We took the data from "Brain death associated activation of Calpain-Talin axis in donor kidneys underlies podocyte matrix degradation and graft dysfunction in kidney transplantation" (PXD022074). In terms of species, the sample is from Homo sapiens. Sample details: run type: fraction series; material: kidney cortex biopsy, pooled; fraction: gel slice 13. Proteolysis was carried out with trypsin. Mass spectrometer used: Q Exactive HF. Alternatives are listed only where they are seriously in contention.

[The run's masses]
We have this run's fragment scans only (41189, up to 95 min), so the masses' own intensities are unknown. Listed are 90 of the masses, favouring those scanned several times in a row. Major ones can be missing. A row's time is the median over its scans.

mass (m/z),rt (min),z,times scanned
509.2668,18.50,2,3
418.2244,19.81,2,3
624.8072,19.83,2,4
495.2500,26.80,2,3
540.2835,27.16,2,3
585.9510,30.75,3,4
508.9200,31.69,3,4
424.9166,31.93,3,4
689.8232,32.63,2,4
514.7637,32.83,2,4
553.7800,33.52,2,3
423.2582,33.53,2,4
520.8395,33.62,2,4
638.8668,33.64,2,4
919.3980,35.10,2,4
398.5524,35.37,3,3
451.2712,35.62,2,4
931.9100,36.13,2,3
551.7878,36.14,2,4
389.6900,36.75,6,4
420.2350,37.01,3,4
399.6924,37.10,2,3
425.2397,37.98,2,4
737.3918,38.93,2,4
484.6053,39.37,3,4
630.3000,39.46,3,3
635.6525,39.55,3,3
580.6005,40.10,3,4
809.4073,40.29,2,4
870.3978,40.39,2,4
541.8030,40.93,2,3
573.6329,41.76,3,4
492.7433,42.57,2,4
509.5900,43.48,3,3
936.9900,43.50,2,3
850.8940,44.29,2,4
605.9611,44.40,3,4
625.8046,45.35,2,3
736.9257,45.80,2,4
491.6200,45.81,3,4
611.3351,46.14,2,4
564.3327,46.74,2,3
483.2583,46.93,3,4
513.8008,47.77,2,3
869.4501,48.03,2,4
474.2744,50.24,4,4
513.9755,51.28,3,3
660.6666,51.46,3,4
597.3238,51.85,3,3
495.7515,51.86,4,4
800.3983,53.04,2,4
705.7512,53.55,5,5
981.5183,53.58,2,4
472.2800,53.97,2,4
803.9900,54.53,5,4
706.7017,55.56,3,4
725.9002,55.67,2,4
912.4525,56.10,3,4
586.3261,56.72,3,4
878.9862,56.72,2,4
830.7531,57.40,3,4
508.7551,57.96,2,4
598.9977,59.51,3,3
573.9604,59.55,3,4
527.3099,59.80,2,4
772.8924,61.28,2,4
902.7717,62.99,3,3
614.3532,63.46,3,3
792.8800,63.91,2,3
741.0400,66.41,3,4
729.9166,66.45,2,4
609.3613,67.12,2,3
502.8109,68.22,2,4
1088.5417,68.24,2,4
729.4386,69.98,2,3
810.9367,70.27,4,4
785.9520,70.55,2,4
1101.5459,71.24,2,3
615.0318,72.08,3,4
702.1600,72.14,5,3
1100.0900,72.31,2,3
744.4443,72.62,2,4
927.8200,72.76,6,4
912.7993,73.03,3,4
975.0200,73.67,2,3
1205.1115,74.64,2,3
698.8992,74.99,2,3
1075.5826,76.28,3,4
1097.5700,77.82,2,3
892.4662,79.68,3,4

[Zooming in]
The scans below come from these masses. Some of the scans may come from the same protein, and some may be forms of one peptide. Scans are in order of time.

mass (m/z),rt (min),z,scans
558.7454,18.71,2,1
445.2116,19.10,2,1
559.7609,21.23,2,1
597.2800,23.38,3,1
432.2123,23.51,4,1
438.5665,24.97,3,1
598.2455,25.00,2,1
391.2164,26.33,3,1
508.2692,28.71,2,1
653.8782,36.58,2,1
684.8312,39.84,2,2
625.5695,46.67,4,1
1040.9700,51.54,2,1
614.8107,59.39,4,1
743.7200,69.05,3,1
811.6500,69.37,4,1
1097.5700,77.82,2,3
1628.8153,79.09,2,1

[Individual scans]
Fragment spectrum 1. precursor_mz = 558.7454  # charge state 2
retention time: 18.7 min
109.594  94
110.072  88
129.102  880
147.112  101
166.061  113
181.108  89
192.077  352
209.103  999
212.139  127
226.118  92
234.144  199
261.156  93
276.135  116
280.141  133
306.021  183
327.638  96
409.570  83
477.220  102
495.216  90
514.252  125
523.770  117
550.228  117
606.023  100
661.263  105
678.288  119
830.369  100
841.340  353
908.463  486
Explained peaks:
147.112  y1
261.156  y2
550.228  y4
678.288  y5
841.340  y6
276.135  b2
129.102  y1-H2O
661.263  y5-NH3
212.139  b2-CH4SO
Top hit: M[Oxidation]KYQEC[Carbamidomethyl]NK (confident)

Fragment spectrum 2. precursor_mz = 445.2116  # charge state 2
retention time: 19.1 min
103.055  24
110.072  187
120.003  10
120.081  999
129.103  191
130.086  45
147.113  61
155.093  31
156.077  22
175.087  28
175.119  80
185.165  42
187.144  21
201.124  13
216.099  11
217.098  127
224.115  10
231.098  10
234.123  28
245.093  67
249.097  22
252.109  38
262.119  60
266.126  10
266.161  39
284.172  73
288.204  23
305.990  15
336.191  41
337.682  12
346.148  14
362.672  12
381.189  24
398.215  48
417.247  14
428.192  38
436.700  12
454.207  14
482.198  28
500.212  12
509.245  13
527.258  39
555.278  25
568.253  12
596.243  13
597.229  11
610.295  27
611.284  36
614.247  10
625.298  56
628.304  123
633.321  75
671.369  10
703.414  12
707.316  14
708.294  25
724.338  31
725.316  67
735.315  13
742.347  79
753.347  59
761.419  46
Explained peaks:
147.113  y1
284.172  y2
398.215  y3
527.258  y4
628.304  y5
742.347  y6
262.119  b2
129.103  y1-H2O
130.086  y1-NH3
266.161  y2-H2O
381.189  y3-NH3
509.245  y4-H2O
610.295  y5-H2O
611.284  y5-NH3
724.338  y6-H2O
725.316  y6-NH3
362.672  y6-H2O++
245.093  b2-NH3
234.123  a2
436.700  prec-NH3++
216.099  internal NT
224.115  internal NH-CO
231.098  internal TE
252.109  internal NH
482.198  internal TENH
110.072  immonium H
120.081  immonium F
Top hit: FNTENHK (confident)

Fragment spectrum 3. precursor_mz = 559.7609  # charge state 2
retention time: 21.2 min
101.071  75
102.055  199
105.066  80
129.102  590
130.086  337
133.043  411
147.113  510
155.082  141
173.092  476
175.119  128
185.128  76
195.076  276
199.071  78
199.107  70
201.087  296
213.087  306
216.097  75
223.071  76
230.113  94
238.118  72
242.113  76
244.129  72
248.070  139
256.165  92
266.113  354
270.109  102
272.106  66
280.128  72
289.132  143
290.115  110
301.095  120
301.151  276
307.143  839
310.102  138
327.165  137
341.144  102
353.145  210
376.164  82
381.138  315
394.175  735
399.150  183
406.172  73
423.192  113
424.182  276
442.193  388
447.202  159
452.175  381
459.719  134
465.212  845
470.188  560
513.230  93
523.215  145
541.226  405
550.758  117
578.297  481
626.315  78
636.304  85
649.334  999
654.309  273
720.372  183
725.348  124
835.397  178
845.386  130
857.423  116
Explained peaks:
147.113  y1
307.143  y2
394.175  y3
442.193  b4
725.348  b7
129.102  y1-H2O
130.086  y1-NH3
289.132  y2-H2O
290.115  y2-NH3
376.164  y3-H2O
424.182  b4-H2O
101.071  a1
230.113  a2
550.758  prec-H2O++
102.055  immonium E
133.043  immonium C(cam)
Top hit: QESPSVPSC[Carbamidomethyl]K (tentative); alternatively GLHC[Carbamidomethyl]SAVSC[Carbamidomethyl]K (doubtful)
Different peptides fit this precursor.

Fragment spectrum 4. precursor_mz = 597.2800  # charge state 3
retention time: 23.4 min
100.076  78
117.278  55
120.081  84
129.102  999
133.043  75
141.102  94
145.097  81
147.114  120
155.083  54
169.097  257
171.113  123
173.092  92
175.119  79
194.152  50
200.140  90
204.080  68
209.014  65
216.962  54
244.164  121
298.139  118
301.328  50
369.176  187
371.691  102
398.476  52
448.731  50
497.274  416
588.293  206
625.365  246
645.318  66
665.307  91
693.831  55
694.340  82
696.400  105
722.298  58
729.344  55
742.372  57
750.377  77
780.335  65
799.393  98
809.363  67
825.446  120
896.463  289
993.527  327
Explained peaks:
147.114  y1
588.293  y6
645.318  y7
742.372  y8
371.691  y8++
799.393  y9
896.463  y10
448.731  y10++
693.831  y15++
809.363  y17++
173.092  b2
129.102  y1-H2O
155.083  b2-H2O
145.097  a2
133.043  immonium C(cam)
Top hit: ATC[Carbamidomethyl]APQHGAPGPGPADASK (fairly confident)
Probable second peptide in the scan: AKPAEAPAAAAPK [z=2] - b2 200.140, y2 244.164, b5 497.274, y7 625.365, y8 696.400, y9 825.446

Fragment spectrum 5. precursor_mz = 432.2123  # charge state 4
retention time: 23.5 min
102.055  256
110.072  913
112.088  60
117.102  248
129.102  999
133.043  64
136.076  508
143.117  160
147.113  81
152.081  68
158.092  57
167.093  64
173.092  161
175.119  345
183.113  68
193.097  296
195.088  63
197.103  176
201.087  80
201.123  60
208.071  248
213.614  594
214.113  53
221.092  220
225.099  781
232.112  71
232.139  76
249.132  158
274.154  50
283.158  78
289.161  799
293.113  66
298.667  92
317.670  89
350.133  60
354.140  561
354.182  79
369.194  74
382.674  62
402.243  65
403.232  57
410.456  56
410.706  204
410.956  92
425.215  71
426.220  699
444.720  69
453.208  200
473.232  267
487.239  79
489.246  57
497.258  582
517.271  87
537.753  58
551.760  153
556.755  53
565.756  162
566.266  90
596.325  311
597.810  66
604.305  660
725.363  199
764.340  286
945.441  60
Explained peaks:
175.119  y1
232.139  y2
289.161  y3
426.220  y4
213.614  y4++
497.258  y5
249.132  y5++
596.325  y6
298.667  y6++
725.363  y7
444.720  y8++
945.441  y9
473.232  y9++
537.753  y10++
425.215  y12+++
410.456  y15++++
225.099  b2
354.140  b3
453.208  b4
565.756  b10++
158.092  y1-NH3
354.182  y7-H2O++
317.670  b6-H2O++
410.706  b8-H2O++
556.755  b10-H2O++
197.103  a2
167.093  internal HG-CO
173.092  internal AE-CO
193.097  internal GY-CO
195.088  internal HG
201.087  internal AE
221.092  internal GY
293.113  internal YE
350.133  internal EGY
102.055  immonium E
110.072  immonium H
112.088  immonium R-NH3
136.076  immonium Y
Top hit: SHEVKAEGYEVAHGGR (confident)

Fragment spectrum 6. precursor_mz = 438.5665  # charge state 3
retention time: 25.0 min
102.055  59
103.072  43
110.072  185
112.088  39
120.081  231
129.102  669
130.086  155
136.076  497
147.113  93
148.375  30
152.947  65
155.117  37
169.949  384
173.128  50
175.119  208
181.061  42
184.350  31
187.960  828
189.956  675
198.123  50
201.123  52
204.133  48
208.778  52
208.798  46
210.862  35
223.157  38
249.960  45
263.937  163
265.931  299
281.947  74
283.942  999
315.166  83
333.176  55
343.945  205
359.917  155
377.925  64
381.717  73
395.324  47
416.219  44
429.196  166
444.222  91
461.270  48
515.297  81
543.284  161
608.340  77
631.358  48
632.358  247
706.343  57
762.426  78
Explained peaks:
147.113  y1
204.133  y2
333.176  y3
461.270  y4
608.340  y5
444.222  b4
543.284  b5
706.343  b6
129.102  y1-H2O
130.086  y1-NH3
315.166  y3-H2O
102.055  a1
112.088  immonium R-NH3
120.081  immonium F
136.076  immonium Y
Top hit: ERGTVYFKEGK (confident)

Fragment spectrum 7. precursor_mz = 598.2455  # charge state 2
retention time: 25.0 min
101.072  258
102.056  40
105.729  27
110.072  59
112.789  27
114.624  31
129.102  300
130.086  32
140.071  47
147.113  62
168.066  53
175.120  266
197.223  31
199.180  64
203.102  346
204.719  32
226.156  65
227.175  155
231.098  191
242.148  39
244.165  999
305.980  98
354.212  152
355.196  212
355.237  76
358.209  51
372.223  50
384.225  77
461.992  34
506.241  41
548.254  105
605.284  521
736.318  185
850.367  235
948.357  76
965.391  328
Explained peaks:
175.120  y1
548.254  y5
605.284  y6
736.318  y7
850.367  y8
965.391  y9
231.098  b2
948.357  y9-NH3
203.102  a2
102.056  immonium E
Top hit: TEDNMGGC[Carbamidomethyl]GVR (confident)

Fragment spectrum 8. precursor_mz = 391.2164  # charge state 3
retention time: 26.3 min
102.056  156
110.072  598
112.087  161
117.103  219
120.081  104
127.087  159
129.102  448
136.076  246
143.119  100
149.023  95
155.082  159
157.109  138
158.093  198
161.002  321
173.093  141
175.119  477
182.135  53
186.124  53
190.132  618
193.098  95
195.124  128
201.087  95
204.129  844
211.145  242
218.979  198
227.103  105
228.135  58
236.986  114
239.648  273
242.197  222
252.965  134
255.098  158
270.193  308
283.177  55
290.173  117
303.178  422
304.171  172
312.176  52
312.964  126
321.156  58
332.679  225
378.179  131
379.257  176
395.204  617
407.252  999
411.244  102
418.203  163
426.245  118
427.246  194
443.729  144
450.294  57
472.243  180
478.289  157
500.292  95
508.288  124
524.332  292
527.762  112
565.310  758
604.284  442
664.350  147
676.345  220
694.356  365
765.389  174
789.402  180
Explained peaks:
175.119  y1
395.204  y3
508.288  y4
565.310  y5
694.356  y6
765.389  y7
270.193  b2
407.252  b3
204.129  b3++
478.289  b4
239.648  b4++
304.171  b5++
664.350  b6
332.679  b6++
157.109  y1-H2O
158.093  y1-NH3
321.156  y2-NH3
378.179  y3-NH3
676.345  y6-H2O
127.087  b2-NH3++
195.124  b3-H2O++
242.197  a2
379.257  a3
450.294  a4
173.093  internal AE-CO
201.087  internal AE
228.135  internal GLG
102.056  immonium E
110.072  immonium H
112.087  immonium R-NH3
136.076  immonium Y
Top hit: RIHAEGLGYR (confident)

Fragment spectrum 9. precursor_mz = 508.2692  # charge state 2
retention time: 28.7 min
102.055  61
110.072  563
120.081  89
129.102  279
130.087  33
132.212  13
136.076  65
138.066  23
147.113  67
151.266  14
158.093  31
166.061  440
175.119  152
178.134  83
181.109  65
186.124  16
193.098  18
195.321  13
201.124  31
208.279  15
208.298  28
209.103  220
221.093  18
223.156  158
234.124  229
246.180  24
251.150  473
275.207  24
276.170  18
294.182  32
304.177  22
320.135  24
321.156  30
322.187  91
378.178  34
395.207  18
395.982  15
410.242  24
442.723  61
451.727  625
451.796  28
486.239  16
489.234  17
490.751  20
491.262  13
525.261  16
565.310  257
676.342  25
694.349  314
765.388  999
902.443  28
Against scan 8, the neutral mass is about 156.10 Da lighter. Recurring here: scan 8's y1, y3, y5, y6 and y7. Moved by the same mass: that scan's b3 to 251.150 (b2 here), b4 to 322.187 (b3 here).
Explained peaks:
175.119  y1
395.207  y3
565.310  y5
694.349  y6
765.388  y7
902.443  y8
451.727  y8++
251.150  b2
322.187  b3
158.093  y1-NH3
321.156  y2-NH3
378.178  y3-NH3
491.262  y4-NH3
676.342  y6-H2O
442.723  y8-H2O++
304.177  b3-H2O
223.156  a2
181.109  internal HA-CO
193.098  internal GY-CO
209.103  internal HA
221.093  internal GY
102.055  immonium E
110.072  immonium H
136.076  immonium Y
Top hit: IHAEGLGYR (confident)

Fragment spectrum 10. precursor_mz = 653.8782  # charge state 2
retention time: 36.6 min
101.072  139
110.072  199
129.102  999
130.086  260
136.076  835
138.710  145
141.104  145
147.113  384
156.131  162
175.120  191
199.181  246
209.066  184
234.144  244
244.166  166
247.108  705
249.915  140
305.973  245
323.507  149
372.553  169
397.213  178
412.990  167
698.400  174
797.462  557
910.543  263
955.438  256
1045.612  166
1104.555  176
Explained peaks:
147.113  y1
234.144  y2
397.213  y3
698.400  b6
797.462  b7
910.543  b8
129.102  y1-H2O
130.086  y1-NH3
136.076  immonium Y
Top hit: TRNNVLVLYSK (confident)

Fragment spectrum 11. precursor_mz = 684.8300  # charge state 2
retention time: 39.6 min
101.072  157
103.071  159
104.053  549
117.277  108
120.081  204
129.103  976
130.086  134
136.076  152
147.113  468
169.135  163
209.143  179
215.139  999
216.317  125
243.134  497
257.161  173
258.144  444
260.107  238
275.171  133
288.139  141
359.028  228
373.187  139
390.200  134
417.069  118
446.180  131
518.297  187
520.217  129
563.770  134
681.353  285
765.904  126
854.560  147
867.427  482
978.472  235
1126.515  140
Explained peaks:
147.113  y1
275.171  y2
390.200  y3
518.297  y4
681.353  y5
867.427  y6
1126.515  y8
563.770  y8++
243.134  b2
129.103  y1-H2O
130.086  y1-NH3
257.161  y2-H2O
258.144  y2-NH3
978.472  y7-NH3
215.139  a2
260.107  internal MQ
373.187  internal LMQ
101.072  immonium Q
104.053  immonium M
136.076  immonium Y
Top hit: ELMQWYKDQK (fairly confident)

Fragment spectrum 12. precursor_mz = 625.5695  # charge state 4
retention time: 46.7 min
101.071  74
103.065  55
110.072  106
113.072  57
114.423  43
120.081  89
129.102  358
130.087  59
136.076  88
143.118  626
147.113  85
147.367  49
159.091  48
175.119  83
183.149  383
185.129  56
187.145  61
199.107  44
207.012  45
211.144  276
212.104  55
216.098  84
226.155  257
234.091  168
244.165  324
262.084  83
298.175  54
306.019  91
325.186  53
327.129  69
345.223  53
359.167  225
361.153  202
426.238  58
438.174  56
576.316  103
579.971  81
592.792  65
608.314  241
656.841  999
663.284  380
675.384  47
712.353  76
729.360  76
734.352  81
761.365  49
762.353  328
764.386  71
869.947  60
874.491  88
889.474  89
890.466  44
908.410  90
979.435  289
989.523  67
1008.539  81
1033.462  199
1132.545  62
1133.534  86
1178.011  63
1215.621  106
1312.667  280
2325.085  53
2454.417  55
Explained peaks:
147.113  y1
874.491  y7
989.523  y8
1215.621  y10
608.314  y10++
1312.667  y11
656.841  y11++
764.386  y13++
579.971  y15+++
438.174  b5
663.284  b7
762.353  b8
129.102  y1-H2O
130.087  y1-NH3
712.353  y12-NH3++
216.098  a3
734.352  a8
298.175  internal PLS
325.186  internal PQV
426.238  internal PLSQ
101.071  immonium Q
110.072  immonium H
Top hit: GGEHGPQVPLSQPPEDELDRLTK (fairly confident)

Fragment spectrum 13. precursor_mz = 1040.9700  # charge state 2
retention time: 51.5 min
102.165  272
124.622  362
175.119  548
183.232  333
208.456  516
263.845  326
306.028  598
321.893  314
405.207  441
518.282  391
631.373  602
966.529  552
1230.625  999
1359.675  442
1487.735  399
Explained peaks:
175.119  y1
405.207  y3
631.373  y5
966.529  y8
1230.625  y10
1359.675  y11
1487.735  y12
Top hit: NAM[Oxidation]NM[Oxidation]QETYTAYLIETR (fairly confident)

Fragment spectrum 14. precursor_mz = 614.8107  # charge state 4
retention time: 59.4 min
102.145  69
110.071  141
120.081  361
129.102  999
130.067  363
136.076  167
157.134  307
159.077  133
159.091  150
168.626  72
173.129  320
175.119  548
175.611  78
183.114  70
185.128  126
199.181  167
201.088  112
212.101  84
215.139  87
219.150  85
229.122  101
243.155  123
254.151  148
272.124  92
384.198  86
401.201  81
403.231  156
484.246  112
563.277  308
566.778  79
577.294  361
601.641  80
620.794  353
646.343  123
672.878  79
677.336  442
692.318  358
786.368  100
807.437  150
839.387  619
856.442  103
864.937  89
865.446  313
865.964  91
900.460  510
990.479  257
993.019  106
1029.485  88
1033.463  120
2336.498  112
Explained peaks:
175.119  y1
403.231  y3
577.294  y5
692.318  y6
839.387  y7
484.246  y8++
563.277  y10++
620.794  y11++
677.336  y12++
646.343  b5
990.479  b8
219.150  a2
159.077  internal TG
110.071  immonium H
120.081  immonium F
136.076  immonium Y
159.091  immonium W
Top hit: VFVHYTGWLLDGTKFDSSLDR (confident)

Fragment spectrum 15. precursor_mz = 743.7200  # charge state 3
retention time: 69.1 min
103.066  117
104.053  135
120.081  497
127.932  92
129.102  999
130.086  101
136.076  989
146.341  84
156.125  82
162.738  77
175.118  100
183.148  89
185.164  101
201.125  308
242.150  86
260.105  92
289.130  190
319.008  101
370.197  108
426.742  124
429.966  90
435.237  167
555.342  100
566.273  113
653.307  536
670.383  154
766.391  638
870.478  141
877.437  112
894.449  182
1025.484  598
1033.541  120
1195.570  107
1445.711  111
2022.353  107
Explained peaks:
435.237  y3
566.273  y4
653.307  y5
766.391  y6
894.449  y7
1025.484  y8
1195.570  y10
1445.711  y12
670.383  b6
870.478  b8
1033.541  b9
129.102  y1-H2O
130.086  y1-NH3
877.437  y7-NH3
426.742  b8-H2O++
201.125  a2
242.150  internal QI
260.105  internal MQ
289.130  internal C[Carbamidomethyl]K
104.053  immonium M
136.076  immonium Y
Top hit: DLKEALISYAVMQISMC[Carbamidomethyl]KK with an M+1 precursor (confident)

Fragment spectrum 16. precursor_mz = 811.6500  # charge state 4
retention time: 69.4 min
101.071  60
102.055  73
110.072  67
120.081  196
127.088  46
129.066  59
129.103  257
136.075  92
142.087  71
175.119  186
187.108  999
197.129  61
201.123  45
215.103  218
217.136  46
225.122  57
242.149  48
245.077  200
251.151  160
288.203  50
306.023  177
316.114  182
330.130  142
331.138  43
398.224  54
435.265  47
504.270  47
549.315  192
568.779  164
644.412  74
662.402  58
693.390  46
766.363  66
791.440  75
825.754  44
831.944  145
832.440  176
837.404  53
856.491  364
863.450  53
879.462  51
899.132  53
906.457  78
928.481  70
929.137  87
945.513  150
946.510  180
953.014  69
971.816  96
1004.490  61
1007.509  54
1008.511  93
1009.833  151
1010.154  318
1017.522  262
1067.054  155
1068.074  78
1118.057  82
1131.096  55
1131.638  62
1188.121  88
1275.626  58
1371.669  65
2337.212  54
Explained peaks:
175.119  y1
766.363  y6
1275.626  y10
504.270  b5
832.440  b8
945.513  b9
928.481  b9-NH3
101.071  immonium Q
102.055  immonium E
120.081  immonium F
946.510  b9 iso1
Top hit: TTLSTAKELNMPFSGGQDSFSKFTMEMVR with an M+3 precursor (tentative); alternatively TTLSTAKELN[Deamidated]MPFSGGQDSFSKFTMEMVR with an M+2 precursor (doubtful)
Either deamidation, or the instrument picked a heavier isotope.

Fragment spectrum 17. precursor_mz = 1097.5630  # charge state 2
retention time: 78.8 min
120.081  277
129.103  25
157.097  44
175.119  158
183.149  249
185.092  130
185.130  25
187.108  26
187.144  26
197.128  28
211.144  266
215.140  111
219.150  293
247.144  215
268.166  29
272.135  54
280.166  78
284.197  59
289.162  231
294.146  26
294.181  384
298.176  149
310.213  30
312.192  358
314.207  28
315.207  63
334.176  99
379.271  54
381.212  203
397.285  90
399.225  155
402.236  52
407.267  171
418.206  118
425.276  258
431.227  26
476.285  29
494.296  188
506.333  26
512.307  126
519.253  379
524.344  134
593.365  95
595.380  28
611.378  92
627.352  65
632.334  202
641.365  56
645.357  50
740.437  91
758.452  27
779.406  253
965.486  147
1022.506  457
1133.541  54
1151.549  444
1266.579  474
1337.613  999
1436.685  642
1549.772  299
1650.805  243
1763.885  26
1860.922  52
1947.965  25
Explained peaks:
175.119  y1
289.162  y2
418.206  y3
519.253  y4
632.334  y5
779.406  y6
965.486  y7
1022.506  y8
1151.549  y9
1266.579  y10
1337.613  y11
1436.685  y12
1549.772  y13
1650.805  y14
1763.885  y15
1860.922  y16
1947.965  y17
247.144  b2
334.176  b3
431.227  b4
645.357  b6
758.452  b7
272.135  y2-NH3
1133.541  y9-H2O
627.352  b6-H2O
740.437  b7-H2O
219.150  a2
157.097  internal SP-CO
183.149  internal PL-CO
185.092  internal SP
187.108  internal VS
187.144  internal LT-CO
197.128  internal LT-H2O
211.144  internal PL
215.140  internal LT
280.166  internal SPL-H2O
284.197  internal LVA
294.181  internal PLT-H2O
298.176  internal SPL
312.192  internal PLT
314.207  internal TLV
399.225  internal SPLT
425.276  internal PLTL
524.344  internal PLTLV
595.380  internal PLTLVA
120.081  immonium F
Top hit: FVSPLTLVADEGWFITENR (confident)

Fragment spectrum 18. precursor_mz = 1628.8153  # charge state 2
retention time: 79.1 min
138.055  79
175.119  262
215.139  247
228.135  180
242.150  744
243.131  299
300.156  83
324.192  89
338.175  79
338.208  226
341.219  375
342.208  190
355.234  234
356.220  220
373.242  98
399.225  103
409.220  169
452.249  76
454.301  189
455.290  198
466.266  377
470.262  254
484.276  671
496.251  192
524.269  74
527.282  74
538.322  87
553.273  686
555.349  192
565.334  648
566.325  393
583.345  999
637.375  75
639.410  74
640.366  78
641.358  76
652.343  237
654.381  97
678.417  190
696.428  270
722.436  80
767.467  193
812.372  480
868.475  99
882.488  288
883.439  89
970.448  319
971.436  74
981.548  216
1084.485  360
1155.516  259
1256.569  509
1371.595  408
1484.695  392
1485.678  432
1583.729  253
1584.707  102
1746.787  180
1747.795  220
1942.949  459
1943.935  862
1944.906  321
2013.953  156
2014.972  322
Explained peaks:
175.119  y1
409.220  y3
496.251  y4
553.273  y5
652.343  y6
812.372  y7
970.448  y9
1084.485  y10
1155.516  y11
1256.569  y12
1371.595  y13
1484.695  y14
1583.729  y15
1746.787  y16
1942.949  y18
2013.953  y19
243.131  b2
356.220  b3
484.276  b4
583.345  b5
696.428  b6
767.467  b7
882.488  b8
981.548  b9
338.208  b3-H2O
466.266  b4-H2O
565.334  b5-H2O
566.325  b5-NH3
678.417  b6-H2O
215.139  a2
555.349  a5
228.135  internal QV
242.150  internal LQ
300.156  internal LAD
341.219  internal LQV
355.234  internal ILQ
399.225  internal VLAD
454.301  internal ILQV
1747.795  y16 iso1
2014.972  y19 iso1
Top hit: EILQVLADVFDAPVYVIDTANSAC[Carbamidomethyl]VGSAYR (confident)

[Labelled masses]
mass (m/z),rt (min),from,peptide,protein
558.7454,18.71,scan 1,M[Oxidation]KYQEC[Carbamidomethyl]NK,PPP5C
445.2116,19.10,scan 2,FNTENHK,XYLB
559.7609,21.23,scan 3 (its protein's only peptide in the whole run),QESPSVPSC[Carbamidomethyl]K (uncertain),"CEP350, if the peptide is right (rests on one peptide)"
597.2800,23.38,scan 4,ATC[Carbamidomethyl]APQHGAPGPGPADASK,FLNA
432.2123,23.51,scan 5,SHEVKAEGYEVAHGGR,PPP5C
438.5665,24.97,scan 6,ERGTVYFKEGK,FKBP4
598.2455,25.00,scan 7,TEDNMGGC[Carbamidomethyl]GVR,HABP4
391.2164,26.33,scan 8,RIHAEGLGYR,XYLB
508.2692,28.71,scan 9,IHAEGLGYR,XYLB
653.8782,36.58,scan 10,TRNNVLVLYSK,PDIA5
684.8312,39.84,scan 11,ELMQWYKDQK,PPP5C
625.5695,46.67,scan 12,GGEHGPQVPLSQPPEDELDRLTK,TRIP6
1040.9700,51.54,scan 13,NAM[Oxidation]NM[Oxidation]QETYTAYLIETR,SNX4
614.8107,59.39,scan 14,VFVHYTGWLLDGTKFDSSLDR,FKBP4
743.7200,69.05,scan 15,DLKEALISYAVMQISMC[Carbamidomethyl]KK with an M+1 precursor,SNX4
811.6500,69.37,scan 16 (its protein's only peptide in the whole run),TTLSTAKELNMPFSGGQDSFSKFTMEMVR with an M+3 precursor (uncertain),"CEP350, if the peptide is right (rests on one peptide)"
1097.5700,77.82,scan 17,FVSPLTLVADEGWFITENR,ENPP6
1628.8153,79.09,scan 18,EILQVLADVFDAPVYVIDTANSAC[Carbamidomethyl]VGSAYR,XYLB

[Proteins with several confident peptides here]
- Scans 1, 5 and 11: 3 peptides of Serine/threonine-protein phosphatase 5 (PPP5C, P53041). These scans cover residues 134-141, 193-202 and 426-441 of its 499 residues.
- Scans 2, 8, 9 and 18: 4 peptides of Xylulose kinase (XYLB, O75191). These scans cover residues 392-398, 420-429 and 447-476 of its 536 residues.
- Scans 6 and 14: 2 peptides of Peptidyl-prolyl cis-trans isomerase FKBP4 (FKBP4, Q02790). These scans cover residues 53-73 and 275-285 of its 459 residues.
- Scans 13 and 15: 2 peptides of Sorting nexin-4 (SNX4, O95219). These scans cover residues 72-88 and 417-435 of its 450 residues.